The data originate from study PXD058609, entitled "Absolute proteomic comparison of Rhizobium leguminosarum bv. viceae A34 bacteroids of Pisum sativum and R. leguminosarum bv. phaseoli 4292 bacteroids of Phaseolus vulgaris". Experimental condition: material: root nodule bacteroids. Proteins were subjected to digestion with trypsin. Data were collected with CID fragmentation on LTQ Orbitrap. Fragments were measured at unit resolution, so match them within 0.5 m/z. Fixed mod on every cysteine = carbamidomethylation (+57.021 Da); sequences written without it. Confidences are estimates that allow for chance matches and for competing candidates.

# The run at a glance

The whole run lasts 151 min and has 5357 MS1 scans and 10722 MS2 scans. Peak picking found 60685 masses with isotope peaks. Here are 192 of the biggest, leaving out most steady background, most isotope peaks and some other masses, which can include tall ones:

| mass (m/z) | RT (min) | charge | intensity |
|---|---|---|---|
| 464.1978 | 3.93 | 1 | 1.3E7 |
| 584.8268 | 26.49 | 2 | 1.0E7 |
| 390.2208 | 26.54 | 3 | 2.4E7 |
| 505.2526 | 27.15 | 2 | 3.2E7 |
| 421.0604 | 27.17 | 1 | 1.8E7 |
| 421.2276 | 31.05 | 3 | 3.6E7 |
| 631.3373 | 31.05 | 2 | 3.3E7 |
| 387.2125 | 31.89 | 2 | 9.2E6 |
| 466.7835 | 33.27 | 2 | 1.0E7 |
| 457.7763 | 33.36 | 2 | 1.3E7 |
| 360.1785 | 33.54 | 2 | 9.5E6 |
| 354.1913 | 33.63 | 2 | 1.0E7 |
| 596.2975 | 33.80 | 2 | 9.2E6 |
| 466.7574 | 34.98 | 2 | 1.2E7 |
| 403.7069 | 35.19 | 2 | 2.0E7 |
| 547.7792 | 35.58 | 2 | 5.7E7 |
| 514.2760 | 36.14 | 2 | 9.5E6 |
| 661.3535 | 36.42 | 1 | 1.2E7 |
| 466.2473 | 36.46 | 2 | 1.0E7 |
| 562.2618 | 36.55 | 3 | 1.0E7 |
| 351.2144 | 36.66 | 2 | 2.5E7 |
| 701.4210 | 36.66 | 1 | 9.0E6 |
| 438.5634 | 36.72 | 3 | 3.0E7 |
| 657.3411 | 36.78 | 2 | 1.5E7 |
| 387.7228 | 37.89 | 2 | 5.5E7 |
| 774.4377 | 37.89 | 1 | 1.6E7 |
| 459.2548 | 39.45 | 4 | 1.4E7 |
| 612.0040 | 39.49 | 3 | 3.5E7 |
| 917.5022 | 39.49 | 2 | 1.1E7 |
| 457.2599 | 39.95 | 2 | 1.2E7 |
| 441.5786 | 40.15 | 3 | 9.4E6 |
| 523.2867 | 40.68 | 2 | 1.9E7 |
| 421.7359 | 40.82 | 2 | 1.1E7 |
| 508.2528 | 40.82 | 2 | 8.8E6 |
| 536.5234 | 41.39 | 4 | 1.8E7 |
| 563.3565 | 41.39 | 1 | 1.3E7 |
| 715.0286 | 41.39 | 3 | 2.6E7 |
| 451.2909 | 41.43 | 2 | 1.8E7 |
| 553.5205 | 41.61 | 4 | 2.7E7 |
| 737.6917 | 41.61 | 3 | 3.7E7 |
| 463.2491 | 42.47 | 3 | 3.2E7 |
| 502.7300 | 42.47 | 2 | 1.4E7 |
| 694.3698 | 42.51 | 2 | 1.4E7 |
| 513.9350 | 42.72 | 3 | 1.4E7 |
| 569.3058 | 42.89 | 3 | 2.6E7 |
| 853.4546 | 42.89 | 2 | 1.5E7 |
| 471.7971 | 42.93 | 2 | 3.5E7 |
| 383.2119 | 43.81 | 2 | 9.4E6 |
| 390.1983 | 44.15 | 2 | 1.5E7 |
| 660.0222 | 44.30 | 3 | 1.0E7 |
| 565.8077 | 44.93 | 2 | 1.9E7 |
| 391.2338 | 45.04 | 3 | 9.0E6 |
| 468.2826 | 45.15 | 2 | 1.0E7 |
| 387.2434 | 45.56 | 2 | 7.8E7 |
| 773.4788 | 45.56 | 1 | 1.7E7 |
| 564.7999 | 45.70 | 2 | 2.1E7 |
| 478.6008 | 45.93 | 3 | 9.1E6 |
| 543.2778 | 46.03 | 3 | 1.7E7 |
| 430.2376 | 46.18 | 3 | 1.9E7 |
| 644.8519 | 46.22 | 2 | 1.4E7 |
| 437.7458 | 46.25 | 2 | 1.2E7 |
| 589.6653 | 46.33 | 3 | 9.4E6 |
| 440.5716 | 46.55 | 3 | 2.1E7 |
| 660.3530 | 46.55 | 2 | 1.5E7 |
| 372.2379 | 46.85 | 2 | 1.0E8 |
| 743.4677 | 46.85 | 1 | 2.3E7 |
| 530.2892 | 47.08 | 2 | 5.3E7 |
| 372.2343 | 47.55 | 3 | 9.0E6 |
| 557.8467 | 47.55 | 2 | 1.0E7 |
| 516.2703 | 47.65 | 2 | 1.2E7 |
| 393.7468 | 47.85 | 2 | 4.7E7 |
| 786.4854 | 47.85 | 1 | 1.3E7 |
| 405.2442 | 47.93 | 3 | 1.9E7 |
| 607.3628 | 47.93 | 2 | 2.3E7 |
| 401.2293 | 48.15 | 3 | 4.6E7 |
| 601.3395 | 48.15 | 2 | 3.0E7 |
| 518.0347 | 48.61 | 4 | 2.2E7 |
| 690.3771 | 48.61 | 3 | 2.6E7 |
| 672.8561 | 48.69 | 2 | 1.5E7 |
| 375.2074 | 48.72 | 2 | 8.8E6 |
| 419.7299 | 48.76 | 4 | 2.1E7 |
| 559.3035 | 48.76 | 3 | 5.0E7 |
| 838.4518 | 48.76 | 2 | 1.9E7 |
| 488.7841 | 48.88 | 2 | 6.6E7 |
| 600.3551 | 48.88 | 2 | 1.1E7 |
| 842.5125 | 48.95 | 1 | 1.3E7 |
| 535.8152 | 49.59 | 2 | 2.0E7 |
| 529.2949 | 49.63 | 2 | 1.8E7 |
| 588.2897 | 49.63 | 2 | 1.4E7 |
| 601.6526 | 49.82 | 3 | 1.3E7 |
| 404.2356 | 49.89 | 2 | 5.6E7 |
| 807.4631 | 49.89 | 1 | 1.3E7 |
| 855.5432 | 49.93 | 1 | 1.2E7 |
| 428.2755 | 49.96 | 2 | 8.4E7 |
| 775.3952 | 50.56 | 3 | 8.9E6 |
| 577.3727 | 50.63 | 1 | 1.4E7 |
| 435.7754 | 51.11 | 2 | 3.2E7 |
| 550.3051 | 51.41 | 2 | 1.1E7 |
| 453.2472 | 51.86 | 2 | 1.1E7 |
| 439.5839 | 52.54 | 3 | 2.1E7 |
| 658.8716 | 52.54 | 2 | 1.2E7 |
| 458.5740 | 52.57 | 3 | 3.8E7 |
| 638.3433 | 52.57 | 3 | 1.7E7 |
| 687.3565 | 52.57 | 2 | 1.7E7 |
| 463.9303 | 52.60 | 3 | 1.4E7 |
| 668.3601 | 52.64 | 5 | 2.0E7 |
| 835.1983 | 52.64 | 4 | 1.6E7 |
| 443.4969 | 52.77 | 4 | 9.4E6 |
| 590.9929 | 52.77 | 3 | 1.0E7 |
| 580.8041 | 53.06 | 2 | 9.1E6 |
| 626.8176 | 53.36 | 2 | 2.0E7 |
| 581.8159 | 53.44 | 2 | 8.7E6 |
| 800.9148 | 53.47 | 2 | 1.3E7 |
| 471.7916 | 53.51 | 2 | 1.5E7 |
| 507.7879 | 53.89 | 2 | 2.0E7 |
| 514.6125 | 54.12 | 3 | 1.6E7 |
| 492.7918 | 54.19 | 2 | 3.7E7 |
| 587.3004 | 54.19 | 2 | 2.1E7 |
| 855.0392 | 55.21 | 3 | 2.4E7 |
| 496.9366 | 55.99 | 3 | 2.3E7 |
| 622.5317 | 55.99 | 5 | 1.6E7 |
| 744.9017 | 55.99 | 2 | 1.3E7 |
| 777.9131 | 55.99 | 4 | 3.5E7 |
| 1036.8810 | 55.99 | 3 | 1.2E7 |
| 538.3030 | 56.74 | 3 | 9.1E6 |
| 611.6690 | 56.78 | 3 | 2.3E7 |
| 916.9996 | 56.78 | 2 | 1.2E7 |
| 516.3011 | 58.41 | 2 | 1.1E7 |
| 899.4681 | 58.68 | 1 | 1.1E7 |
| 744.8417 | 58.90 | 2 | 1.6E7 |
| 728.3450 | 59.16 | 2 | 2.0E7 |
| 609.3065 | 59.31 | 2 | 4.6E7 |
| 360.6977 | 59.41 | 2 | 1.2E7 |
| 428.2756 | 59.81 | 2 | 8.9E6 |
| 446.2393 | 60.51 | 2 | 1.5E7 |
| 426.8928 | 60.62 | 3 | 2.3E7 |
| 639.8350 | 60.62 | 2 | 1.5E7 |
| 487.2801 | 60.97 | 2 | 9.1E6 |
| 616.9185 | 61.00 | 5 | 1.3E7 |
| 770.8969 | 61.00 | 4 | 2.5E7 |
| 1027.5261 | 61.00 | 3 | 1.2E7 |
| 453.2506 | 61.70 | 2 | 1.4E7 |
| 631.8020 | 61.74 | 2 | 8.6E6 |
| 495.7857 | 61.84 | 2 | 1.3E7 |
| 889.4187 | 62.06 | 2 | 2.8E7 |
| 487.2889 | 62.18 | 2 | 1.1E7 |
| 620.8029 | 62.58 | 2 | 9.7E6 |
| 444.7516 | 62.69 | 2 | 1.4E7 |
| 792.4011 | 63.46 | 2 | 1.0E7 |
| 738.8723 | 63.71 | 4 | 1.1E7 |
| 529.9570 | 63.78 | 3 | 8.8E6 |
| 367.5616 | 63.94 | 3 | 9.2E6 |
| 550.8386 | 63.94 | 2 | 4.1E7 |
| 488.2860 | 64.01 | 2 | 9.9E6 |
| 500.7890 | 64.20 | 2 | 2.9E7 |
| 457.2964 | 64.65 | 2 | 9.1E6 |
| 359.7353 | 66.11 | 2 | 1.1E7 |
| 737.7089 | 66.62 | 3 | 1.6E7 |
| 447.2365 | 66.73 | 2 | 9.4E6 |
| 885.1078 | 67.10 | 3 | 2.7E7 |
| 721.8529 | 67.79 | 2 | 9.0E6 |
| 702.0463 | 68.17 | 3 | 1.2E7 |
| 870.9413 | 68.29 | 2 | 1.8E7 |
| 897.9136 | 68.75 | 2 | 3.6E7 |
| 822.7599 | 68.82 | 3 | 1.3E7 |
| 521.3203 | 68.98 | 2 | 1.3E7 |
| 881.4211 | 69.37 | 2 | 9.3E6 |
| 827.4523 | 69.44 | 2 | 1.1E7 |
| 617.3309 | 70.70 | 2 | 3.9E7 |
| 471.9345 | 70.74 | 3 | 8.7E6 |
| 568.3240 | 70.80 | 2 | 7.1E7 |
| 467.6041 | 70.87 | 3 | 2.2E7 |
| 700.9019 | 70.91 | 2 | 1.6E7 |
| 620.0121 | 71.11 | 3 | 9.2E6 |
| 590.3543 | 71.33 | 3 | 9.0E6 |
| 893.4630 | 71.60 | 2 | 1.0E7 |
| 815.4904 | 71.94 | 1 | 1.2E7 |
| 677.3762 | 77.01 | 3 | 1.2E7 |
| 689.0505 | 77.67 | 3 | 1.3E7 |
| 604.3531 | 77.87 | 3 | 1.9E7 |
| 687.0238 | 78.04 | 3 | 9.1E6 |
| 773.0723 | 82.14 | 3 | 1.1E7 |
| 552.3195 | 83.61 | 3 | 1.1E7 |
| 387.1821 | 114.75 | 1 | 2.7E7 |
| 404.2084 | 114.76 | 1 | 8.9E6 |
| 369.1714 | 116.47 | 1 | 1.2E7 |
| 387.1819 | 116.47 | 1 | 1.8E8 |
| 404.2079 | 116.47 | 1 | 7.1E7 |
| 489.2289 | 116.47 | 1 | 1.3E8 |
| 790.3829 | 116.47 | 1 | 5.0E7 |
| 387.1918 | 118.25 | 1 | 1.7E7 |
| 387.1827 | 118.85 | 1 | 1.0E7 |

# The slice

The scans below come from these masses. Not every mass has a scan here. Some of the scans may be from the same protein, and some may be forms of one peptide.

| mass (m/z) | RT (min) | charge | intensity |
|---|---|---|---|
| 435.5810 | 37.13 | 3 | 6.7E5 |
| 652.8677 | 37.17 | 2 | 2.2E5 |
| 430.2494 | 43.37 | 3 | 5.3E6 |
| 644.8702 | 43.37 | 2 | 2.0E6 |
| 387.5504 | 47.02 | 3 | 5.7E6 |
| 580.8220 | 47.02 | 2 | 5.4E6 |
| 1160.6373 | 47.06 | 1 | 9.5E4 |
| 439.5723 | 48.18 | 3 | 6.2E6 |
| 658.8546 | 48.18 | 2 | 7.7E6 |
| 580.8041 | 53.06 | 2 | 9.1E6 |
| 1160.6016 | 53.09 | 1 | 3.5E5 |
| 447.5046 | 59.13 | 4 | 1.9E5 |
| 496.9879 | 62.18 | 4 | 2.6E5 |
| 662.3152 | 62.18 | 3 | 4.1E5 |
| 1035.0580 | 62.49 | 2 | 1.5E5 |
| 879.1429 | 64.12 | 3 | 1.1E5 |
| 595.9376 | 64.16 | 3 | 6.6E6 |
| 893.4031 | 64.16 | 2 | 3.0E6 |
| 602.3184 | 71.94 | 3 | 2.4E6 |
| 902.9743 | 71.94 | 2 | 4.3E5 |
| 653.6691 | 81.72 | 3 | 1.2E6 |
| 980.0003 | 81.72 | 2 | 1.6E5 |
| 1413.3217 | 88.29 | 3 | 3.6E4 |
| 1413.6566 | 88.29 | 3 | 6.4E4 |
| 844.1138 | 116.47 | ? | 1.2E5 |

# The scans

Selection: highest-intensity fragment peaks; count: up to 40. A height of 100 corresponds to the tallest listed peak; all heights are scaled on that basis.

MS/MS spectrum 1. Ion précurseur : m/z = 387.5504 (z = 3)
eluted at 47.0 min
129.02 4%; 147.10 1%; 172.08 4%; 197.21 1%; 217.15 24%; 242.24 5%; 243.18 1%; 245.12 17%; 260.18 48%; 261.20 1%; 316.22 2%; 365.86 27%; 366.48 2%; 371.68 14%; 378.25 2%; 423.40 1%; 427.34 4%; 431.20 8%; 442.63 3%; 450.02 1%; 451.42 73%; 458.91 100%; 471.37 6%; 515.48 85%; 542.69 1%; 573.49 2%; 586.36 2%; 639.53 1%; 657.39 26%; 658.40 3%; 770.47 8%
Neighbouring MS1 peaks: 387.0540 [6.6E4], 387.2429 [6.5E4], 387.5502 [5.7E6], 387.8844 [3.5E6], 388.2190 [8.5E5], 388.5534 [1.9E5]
Interpretation: MLADAGVKDLK (prob. 99%)
Protein: Periplasmic dipeptide transport protein (dppA, A0A2Z4YMM8)
Assigned peaks: y9++ (458.91), y10++ (515.48), b9++ (451.42), y2 (260.18), y7++ (365.86), a2 (217.15), b2 (245.12), b4 (431.20), y2-H2O (242.24), y1-H2O (129.02)

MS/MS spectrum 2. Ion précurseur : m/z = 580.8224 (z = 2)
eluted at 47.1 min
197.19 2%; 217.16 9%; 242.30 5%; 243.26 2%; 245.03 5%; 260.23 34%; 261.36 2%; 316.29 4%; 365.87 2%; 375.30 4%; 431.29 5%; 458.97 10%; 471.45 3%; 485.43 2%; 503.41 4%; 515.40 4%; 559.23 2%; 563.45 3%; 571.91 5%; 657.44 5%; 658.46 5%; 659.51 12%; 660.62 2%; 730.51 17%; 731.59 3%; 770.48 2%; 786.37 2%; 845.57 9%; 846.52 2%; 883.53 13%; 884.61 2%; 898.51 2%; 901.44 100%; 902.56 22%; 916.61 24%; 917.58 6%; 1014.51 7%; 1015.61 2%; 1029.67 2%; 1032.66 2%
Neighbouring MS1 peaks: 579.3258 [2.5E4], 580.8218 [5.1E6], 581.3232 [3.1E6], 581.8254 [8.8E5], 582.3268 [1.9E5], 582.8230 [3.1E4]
The same neutral mass as scan 1, at another charge and at about the same time. The peaks in common include scan 1's b4, y2, y9++ and y10++.
Interpretation: MLADAGVKDLK (prob. 99%)
Protein: Periplasmic dipeptide transport protein (dppA, A0A2Z4YMM8)
Assigned peaks: b9 (901.44), y2 (260.23), y9 (916.61), b9 isotope (902.56), y7 (730.51), b9-H2O (883.53), y6 (659.51), y9++ (458.97), y8 (845.57), a2 (217.16), b10 (1014.51), y9 isotope (917.58), y2-H2O (242.30), b4 (431.29), precursor-H2O++ (571.91), y10++ (515.40), b3 (316.29), y3 (375.30), y4 (503.41), y7 isotope (731.59), y8 isotope (846.52), b10 isotope (1015.61), y6 isotope (660.62)

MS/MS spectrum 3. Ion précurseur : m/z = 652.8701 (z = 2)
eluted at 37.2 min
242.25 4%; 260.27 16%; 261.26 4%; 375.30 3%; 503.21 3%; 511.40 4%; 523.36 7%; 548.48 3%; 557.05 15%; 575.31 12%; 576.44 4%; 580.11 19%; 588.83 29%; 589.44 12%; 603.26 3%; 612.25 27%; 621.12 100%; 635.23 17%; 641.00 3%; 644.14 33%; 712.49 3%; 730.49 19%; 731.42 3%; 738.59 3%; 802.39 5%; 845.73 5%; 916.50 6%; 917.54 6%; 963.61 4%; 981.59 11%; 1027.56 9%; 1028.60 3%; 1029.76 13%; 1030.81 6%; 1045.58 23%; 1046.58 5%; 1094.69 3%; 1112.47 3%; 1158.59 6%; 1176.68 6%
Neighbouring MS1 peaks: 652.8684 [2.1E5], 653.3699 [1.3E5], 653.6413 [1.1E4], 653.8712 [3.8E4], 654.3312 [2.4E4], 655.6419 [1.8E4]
Relative to scan 2, this peptide measures about 144.10 Da heavier. Shared peaks include scan 2's y2, y3, y4, y7 and y9. Shifted by that mass: that scan's b4 to 575.31 (b5 here), b9 to 1045.58 (b10 here).
Interpretation: KM[Oxidation]LADAGVKDLK (prob. 99%)
Protein: Periplasmic dipeptide transport protein (dppA, A0A2Z4YMM8)
Assigned peaks: precursor-H2O++ (644.14), y11++ (588.83), b10 (1045.58), b11++ or y11-H2O++ (580.11), y7 (730.49), y2 (260.27), y10 (1029.76), b5 (575.31), b10-H2O (1027.56), b10++ (523.36), y10 isotope (1030.81), y9 (916.50), y11 (1176.68), b10 isotope (1046.58), b8 (802.39), b5 isotope (576.44), y2-H2O (242.25), y3 (375.30), y4 (503.21), y7 isotope (731.42), y7-H2O (712.49)

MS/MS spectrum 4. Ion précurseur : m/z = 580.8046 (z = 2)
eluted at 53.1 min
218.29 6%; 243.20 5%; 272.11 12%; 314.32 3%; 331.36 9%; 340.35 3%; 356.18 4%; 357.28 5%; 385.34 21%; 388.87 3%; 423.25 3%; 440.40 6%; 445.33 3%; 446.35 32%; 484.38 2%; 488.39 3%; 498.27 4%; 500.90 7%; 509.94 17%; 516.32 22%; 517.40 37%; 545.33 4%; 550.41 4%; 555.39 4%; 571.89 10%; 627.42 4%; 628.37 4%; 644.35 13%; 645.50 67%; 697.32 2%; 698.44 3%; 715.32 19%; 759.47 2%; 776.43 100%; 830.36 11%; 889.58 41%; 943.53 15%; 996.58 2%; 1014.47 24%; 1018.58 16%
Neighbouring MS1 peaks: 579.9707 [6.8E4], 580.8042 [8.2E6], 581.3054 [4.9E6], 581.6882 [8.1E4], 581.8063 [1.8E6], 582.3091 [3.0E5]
Interpretation: AAELMQADLAK (prob. 99%)
Protein: Periplasmic dipeptide transport protein (dppA, A0A2Z4YMM8)
Assigned peaks: y7 (776.43), y6 (645.50), y8 (889.58), y5 (517.40), y4 (446.35), b10 (1014.47), b5 (516.32), b4 (385.34), b7 (715.32), y9++ (509.94), y9 (1018.58), b9 (943.53), b6 (644.35), b3 (272.11), b8 (830.36), precursor-H2O++ (571.89), y3 (331.36), y2 (218.29), a4 (357.28), b5-H2O (498.27), y10++ (545.33), y7++ (388.87), a5 (488.39), b7-NH3 (698.44), y8++ (445.33), b10-H2O (996.58), b7-H2O (697.32), y7-NH3 (759.47)

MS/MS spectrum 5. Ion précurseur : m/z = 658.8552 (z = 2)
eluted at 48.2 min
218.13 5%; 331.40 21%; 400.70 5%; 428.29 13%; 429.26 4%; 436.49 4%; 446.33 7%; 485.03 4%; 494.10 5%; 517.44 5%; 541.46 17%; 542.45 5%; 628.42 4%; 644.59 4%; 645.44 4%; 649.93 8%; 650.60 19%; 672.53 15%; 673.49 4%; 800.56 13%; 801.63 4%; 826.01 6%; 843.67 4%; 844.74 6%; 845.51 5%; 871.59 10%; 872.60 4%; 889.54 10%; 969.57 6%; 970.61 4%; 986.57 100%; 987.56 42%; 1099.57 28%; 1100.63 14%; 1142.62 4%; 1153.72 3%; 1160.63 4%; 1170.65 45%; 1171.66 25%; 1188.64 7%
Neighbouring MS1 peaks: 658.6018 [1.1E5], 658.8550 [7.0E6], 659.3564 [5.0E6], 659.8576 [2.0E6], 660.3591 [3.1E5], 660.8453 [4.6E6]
Against scan 4, this peptide measures about 156.10 Da heavier. Shared peaks include that scan's y2, y3, y4, y5, y6 and y8. Shifted by that mass: that scan's b3 to 428.29 (b4 here), b4 to 541.46 (b5 here), b5 to 672.53 (b6 here), b6 to 800.56 (b7 here), b7 to 871.59 (b8 here).
Interpretation: RAAELMQADLAK (prob. 99%)
Protein: Periplasmic dipeptide transport protein (dppA, A0A2Z4YMM8)
Assigned peaks: b9 (986.57), b11 (1170.65), b9 isotope (987.56), b10 (1099.57), b11 isotope (1171.66), y3 (331.40), b5 (541.46), b6 (672.53), b10 isotope (1100.63), b7 (800.56), b4 (428.29), b8 (871.59), y8 (889.54), precursor-H2O++ (649.93), y4 (446.33), b9-NH3 (969.57), y2 (218.13), y5 (517.44), b5 isotope (542.45), b7 isotope (801.63), y6 (645.44), y11 (1160.63), b6 isotope (673.49), y6-NH3 (628.42), b9-NH3 isotope (970.61), b11-NH3 (1153.72)

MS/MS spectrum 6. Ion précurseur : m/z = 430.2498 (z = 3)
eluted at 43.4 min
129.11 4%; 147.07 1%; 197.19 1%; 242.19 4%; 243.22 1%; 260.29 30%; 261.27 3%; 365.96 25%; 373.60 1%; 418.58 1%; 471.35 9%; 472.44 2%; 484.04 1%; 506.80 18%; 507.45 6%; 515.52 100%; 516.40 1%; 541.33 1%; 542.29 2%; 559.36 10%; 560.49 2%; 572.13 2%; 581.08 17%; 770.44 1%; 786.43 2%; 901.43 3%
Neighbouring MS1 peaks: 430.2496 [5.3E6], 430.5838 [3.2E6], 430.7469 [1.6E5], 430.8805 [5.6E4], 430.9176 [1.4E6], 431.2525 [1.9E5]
Relative to scan 3, this peptide measures about 16.00 Da lighter. The peaks in common include that scan's y2. Moved by the same mass, divided by the ion's charge: scan 3's b5 to 559.36, b8 to 786.43, y11++ to 581.08.
Interpretation: KMLADAGVKDLK (prob. 99%)
Protein: Periplasmic dipeptide transport protein (dppA, A0A2Z4YMM8)
Assigned peaks: y10++ or b10++ (515.52), y2 (260.29), y7++ (365.96), y11++ (581.08), b5 (559.36), y1-H2O (129.11), b5-NH3 (542.29), b5 isotope (560.49), b8 (786.43)

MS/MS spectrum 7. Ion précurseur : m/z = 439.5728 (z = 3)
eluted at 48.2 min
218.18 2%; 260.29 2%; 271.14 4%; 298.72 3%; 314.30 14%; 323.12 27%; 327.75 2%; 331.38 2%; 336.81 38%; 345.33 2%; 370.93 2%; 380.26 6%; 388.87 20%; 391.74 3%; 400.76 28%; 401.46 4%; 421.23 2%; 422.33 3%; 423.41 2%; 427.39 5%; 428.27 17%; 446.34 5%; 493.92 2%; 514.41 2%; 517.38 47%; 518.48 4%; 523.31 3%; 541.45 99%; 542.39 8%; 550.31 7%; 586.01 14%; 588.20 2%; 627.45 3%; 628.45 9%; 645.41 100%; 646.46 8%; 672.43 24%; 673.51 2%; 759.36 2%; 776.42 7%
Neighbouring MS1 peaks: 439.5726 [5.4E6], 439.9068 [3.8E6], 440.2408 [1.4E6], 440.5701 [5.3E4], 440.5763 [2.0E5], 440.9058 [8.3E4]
The same neutral mass as scan 5, at another charge and at about the same time. The peaks in common include that scan's b4, b5, b6, y2, y4, y5 and y6.
Interpretation: RAAELMQADLAK (prob. 99%)
Protein: Periplasmic dipeptide transport protein (dppA, A0A2Z4YMM8)
Assigned peaks: y6 (645.41), b5 (541.45), y5 (517.38), b6++ (336.81), b7++ (400.76), y6++ (323.12), b6 (672.43), y7++ (388.87), b4 (428.27), y3-NH3 or y6-H2O++ (314.30), b11++ (586.01), y6-NH3 (628.45), y6 isotope (646.46), b5 isotope (542.39), y7 (776.42), b10++ (550.31), y4 (446.34), b8-H2O++ (427.39), y5 isotope (518.48), y6-H2O (627.45), b5-H2O (523.31), b7-H2O++ (391.74), b6-H2O++ (327.75), b6 isotope (673.51), y2 (218.18)

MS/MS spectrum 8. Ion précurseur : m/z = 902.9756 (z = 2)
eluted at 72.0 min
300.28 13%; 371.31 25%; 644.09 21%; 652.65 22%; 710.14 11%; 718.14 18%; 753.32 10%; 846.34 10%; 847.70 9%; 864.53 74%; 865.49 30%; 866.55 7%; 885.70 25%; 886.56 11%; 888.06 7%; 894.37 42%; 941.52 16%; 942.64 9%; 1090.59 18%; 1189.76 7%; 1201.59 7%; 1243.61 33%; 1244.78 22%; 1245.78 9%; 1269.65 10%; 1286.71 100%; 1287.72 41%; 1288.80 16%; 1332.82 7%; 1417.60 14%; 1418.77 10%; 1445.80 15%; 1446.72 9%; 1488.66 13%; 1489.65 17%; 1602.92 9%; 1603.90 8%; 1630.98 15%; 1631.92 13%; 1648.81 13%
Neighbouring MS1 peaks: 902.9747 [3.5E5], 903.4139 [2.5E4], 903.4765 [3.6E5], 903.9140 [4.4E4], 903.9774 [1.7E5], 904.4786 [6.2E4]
Interpretation: IWAMPVSRPYMLNAR (prob. 99%)
Protein: Periplasmic dipeptide transport protein (dppA, A0A2Z4YMM8)
Assigned peaks: y11-NH3 (1286.71), y7 (864.53), precursor-H2O++ (894.37), y11-NH3 isotope (1287.72), y7 isotope (865.49), b3 (371.31), y11++ (652.65), y9-NH3 (1090.59), y12++ (718.14), b8 (941.52), b14 (1630.98), b12 (1445.80), b2 (300.28), b14 isotope (1631.92), a14 (1602.92), b8 isotope (942.64), b12 isotope (1446.72), b10 (1201.59), b11 (1332.82), y10-NH3 (1189.76)

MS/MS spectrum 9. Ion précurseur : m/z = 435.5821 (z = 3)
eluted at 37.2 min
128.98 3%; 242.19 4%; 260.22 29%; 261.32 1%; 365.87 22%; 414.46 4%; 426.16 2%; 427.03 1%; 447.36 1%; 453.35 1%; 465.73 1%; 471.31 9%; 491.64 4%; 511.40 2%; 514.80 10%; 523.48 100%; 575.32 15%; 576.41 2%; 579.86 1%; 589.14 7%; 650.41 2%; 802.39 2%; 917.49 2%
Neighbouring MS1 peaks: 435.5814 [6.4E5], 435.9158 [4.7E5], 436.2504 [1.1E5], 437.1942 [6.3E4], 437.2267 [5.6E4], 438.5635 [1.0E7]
Same neutral mass as scan 3, in a different charge state and at about the same time. Recurring here: that scan's b5, b8, b10++, y2 and y11++.
Interpretation: KM[Oxidation]LADAGVKDLK (prob. 99%)
Protein: Periplasmic dipeptide transport protein (dppA, A0A2Z4YMM8)
Assigned peaks: b10++ (523.48), y2 (260.22), y7++ (365.87), b5 (575.32), y11++ (589.14), y8-H2O++ (414.46), y2-H2O (242.19), y1-H2O (128.98), b8 (802.39), b5 isotope (576.41)

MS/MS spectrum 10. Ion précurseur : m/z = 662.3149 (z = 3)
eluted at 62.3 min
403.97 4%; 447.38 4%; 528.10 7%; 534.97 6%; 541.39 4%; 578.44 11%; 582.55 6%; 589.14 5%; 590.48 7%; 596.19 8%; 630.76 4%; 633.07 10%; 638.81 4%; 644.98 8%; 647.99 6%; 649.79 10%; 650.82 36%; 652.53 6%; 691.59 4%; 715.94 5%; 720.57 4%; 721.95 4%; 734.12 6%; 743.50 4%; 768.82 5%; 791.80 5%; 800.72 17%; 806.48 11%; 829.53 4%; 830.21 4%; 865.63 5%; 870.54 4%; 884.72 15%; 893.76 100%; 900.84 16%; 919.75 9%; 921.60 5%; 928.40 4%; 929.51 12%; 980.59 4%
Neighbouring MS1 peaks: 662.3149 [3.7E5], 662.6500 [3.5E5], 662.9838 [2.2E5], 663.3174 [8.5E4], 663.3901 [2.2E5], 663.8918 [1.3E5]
Interpretation: AQWCNKEFDDLMTKAK (prob. 99%)
Protein: Periplasmic dipeptide transport protein (dppA, A0A2Z4YMM8)
Assigned peaks: y14++ (893.76), y13++ (800.72), b14++ or y14-H2O++ (884.72), y7 (806.48), y5 (578.44), b15++ (919.75), y14+++ (596.19), b10++ (647.99), y9++ (534.97), y8 (921.60), y6 (691.59), y4 (447.38), y12++ (720.57)

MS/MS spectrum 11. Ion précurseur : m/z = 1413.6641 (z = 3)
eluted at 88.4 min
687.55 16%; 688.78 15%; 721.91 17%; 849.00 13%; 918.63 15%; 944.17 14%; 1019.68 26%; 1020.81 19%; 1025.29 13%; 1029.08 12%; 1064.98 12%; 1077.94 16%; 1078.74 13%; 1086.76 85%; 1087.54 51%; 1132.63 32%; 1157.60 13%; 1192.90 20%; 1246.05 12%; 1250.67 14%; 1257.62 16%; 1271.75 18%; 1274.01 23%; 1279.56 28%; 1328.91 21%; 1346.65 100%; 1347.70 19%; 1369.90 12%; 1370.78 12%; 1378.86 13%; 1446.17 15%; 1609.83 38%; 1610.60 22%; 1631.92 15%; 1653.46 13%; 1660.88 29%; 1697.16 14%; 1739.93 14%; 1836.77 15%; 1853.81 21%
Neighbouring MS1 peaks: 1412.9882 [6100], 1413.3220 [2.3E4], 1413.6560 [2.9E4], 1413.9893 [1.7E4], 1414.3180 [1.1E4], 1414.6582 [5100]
Interpretation: LSSDKNRDGAVILGWTGDNGDPDNFMDTLLGCDAVGGNNR as its M+2 isotope (prob. 85%) / anything else (prob. 15%)
Protein: Periplasmic dipeptide transport protein (dppA, A0A2Z4YMM8)
Assigned peaks: y13 (1346.65), b21++ (1086.76), b30++ (1609.83), y11 (1132.63), y10 (1019.68), y17 or y35++ (1853.81), b23++ (1192.90), y10 isotope (1020.81), y13 isotope (1347.70), y7 (687.55), b27++ (1446.17), y16 (1739.93), b13 (1369.90), b13 isotope (1370.78), b20++ (1029.08)

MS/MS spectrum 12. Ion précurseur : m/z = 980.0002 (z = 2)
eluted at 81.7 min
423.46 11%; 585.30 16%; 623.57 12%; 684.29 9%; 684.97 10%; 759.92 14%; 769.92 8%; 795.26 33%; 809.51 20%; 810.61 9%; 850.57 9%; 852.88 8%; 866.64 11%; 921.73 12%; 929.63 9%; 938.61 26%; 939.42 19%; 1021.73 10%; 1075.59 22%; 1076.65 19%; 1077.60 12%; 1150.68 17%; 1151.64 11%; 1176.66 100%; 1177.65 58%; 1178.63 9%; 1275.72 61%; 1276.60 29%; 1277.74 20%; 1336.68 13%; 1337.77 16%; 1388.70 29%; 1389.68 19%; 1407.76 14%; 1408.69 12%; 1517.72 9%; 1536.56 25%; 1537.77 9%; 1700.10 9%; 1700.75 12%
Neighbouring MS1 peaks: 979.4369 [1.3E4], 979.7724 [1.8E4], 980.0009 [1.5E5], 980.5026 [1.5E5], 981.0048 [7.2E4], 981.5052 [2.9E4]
Interpretation: VGVDAEIVTHEWAEYLK (prob. 99%)
Protein: Periplasmic dipeptide transport protein (dppA, A0A2Z4YMM8)
Assigned peaks: y9 (1176.66), y10 (1275.72), y9 isotope (1177.65), y13++ (795.26), y10 isotope (1276.60), y11 (1388.70), y7 (938.61), y8 (1075.59), y6 (809.51), y11 isotope (1389.68), y7 isotope (939.42), b11 (1150.68), b13 (1407.76), b12 (1336.68), y5 (623.57), b13 isotope (1408.69), b11 isotope (1151.64), y3 (423.46), b10 (1021.73), b7 (684.29), b15++ (850.57), y6 isotope (810.61), y12 (1517.72)

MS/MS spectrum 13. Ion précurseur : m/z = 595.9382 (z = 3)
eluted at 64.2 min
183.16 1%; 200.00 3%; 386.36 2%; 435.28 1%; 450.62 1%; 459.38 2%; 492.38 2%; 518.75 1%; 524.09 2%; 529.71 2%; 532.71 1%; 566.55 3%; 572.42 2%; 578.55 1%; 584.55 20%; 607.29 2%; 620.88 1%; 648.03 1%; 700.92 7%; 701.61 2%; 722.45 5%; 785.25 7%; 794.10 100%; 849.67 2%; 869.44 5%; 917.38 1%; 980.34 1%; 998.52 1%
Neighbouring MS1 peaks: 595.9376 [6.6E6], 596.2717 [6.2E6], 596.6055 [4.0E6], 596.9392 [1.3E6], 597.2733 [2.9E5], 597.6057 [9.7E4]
Relative to scan 10, the neutral mass is about 199.13 Da lighter. Shifted by that mass, divided by the ion's charge: that scan's y7 to 607.29 (y5 here), y8 to 722.45 (y6 here), y13++ to 700.92 (y11++ here), y14++ to 794.10 (y12++ here).
Interpretation: AQWCNKEFDDLMTK (prob. 99%)
Protein: Periplasmic dipeptide transport protein (dppA, A0A2Z4YMM8)
Assigned peaks: y12++ (794.10), y11++ (700.92), y6 (722.45), y7 (869.44), b2 (200.00), y5 (607.29), y13+++ (572.42), b7++ (459.38), b7 (917.38), y8 (998.52)

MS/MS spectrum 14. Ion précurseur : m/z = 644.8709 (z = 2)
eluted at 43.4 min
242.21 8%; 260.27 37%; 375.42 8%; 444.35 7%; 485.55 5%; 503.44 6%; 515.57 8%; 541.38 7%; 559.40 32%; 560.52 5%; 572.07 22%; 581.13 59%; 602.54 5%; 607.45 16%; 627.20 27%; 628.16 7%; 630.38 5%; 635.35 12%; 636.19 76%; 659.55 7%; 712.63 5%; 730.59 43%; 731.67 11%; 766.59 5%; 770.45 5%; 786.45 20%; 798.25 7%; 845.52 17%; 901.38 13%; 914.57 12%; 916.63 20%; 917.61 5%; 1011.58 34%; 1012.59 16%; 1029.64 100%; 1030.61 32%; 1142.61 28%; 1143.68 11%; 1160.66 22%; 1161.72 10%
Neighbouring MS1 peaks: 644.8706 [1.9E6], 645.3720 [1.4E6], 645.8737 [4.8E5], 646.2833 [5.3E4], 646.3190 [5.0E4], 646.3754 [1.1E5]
Same neutral mass as scan 6, in a different charge state and at about the same time. The peaks in common include scan 6's b5, b8, y2 and y11++.
Interpretation: KMLADAGVKDLK (prob. 99%)
Protein: Periplasmic dipeptide transport protein (dppA, A0A2Z4YMM8)
Assigned peaks: y10 (1029.64), precursor-H2O++ (636.19), y11++ (581.13), y7 (730.59), y2 (260.27), b10-H2O (1011.58), b5 (559.40), y10 isotope (1030.61), b11 (1142.61), y11 (1160.66), b11++ or y11-H2O++ (572.07), b8 (786.45), y9 (916.63), y8 (845.52), b9 (914.57), y7 isotope (731.67), y11 isotope (1161.72), y3 (375.42), y10++ or b10++ (515.57), y6 (659.55), b5-H2O (541.38), b4 (444.35), y4 (503.44), b6 (630.38), y9 isotope (917.61), y5 (602.54), b5 isotope (560.52), y7-H2O (712.63)

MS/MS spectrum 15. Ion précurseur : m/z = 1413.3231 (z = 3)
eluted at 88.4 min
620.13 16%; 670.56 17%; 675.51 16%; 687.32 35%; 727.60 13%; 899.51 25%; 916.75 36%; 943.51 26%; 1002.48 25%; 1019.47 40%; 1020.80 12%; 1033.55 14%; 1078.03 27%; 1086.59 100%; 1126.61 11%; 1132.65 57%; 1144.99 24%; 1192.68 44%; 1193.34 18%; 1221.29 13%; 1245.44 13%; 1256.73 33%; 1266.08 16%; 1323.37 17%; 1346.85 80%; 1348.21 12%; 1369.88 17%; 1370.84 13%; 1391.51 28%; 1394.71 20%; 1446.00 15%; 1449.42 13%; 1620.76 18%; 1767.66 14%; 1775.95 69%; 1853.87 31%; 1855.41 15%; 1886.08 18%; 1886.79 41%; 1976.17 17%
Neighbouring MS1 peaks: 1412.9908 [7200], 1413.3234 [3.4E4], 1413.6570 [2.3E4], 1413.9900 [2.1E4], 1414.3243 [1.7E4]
Interpretation: LSSDKNRDGAVILGWTGDNGDPDNFMDTLLGCDAVGGNNR as its M+1 isotope (prob. 85%) / anything else (prob. 15%)
Protein: Periplasmic dipeptide transport protein (dppA, A0A2Z4YMM8)
Assigned peaks: b21++ (1086.59), y13 (1346.85), b33++ (1775.95), y11 (1132.65), b23++ (1192.68), y10 (1019.47), b8 (916.75), y7 (687.32), b12 (1256.73), y17 (1853.87), b18++ (943.51), b8-NH3 (899.51), y10-NH3 (1002.48), b18 (1886.08), b25++ (1323.37), b13 (1369.88), y7-NH3 (670.56), y19++ (1033.55), b13 isotope (1370.84), y12 (1245.44)

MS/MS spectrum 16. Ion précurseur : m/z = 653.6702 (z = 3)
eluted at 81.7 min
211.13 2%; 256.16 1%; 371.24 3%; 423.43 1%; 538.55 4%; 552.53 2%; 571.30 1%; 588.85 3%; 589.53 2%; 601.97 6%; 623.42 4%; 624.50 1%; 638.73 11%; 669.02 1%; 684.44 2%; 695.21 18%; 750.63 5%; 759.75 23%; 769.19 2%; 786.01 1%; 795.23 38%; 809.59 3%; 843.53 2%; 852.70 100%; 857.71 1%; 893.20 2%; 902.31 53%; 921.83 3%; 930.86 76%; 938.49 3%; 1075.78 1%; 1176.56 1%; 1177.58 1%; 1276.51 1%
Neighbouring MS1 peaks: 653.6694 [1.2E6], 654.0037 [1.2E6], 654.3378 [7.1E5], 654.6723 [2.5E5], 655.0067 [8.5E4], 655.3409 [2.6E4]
Same neutral mass as scan 12, in a different charge state and at about the same time. Recurring here: scan 12's b7, y5, y6, y7, y9 and y13++.
Interpretation: VGVDAEIVTHEWAEYLK (prob. 99%)
Protein: Periplasmic dipeptide transport protein (dppA, A0A2Z4YMM8)
Assigned peaks: y14++ (852.70), y16++ (930.86), y15++ (902.31), y13++ (795.23), y12++ (759.75), y11++ (695.21), y10++ (638.73), y15+++ (601.97), y12-H2O++ (750.63), y8++ (538.55), y5 (623.42), y6 (809.59), y7 (938.49), b4 (371.24), y9++ (588.85), y15-H2O++ (893.20), y4 (552.53), b7 (684.44), y9 (1176.56), y5 isotope (624.50), y9 isotope (1177.58), b6 (571.30)

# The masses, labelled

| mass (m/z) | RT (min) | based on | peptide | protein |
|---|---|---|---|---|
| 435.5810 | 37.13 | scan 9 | KM[Oxidation]LADAGVKDLK | dppA |
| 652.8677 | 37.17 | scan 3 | KM[Oxidation]LADAGVKDLK | dppA |
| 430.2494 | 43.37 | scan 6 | KMLADAGVKDLK | dppA |
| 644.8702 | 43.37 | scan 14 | KMLADAGVKDLK | dppA |
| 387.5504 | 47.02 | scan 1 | MLADAGVKDLK | dppA |
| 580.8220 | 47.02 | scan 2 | MLADAGVKDLK | dppA |
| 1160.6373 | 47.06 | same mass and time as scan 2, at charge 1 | MLADAGVKDLK | dppA |
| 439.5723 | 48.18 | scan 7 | RAAELMQADLAK | dppA |
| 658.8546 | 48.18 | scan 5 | RAAELMQADLAK | dppA |
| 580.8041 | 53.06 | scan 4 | AAELMQADLAK | dppA |
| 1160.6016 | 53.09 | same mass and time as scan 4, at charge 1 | AAELMQADLAK | dppA |
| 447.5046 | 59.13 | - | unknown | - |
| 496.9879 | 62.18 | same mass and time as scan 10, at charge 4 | AQWCNKEFDDLMTKAK | dppA |
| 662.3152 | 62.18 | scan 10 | AQWCNKEFDDLMTKAK | dppA |
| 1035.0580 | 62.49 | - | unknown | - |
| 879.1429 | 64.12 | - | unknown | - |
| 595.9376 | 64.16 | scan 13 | AQWCNKEFDDLMTK | dppA |
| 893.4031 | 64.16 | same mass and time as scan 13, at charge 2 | AQWCNKEFDDLMTK | dppA |
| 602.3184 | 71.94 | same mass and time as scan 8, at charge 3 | IWAMPVSRPYMLNAR | dppA |
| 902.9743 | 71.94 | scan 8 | IWAMPVSRPYMLNAR | dppA |
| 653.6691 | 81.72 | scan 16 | VGVDAEIVTHEWAEYLK | dppA |
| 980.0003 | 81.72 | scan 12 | VGVDAEIVTHEWAEYLK | dppA |
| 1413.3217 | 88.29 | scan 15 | LSSDKNRDGAVILGWTGDNGDPDNFMDTLLGCDAVGGNNR as its M+1 isotope | dppA |
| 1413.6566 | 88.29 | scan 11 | LSSDKNRDGAVILGWTGDNGDPDNFMDTLLGCDAVGGNNR as its M+2 isotope | dppA |
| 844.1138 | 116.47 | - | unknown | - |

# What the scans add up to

- Scans 1, 2, 3, 4, 5, 6, 7, 8, 9, 10, 11, 12, 13, 14, 15 and 16: 9 peptides of Periplasmic dipeptide transport protein (dppA, A0A2Z4YMM8). These scans cover residues 357-368 and 371-470 of its 531 residues.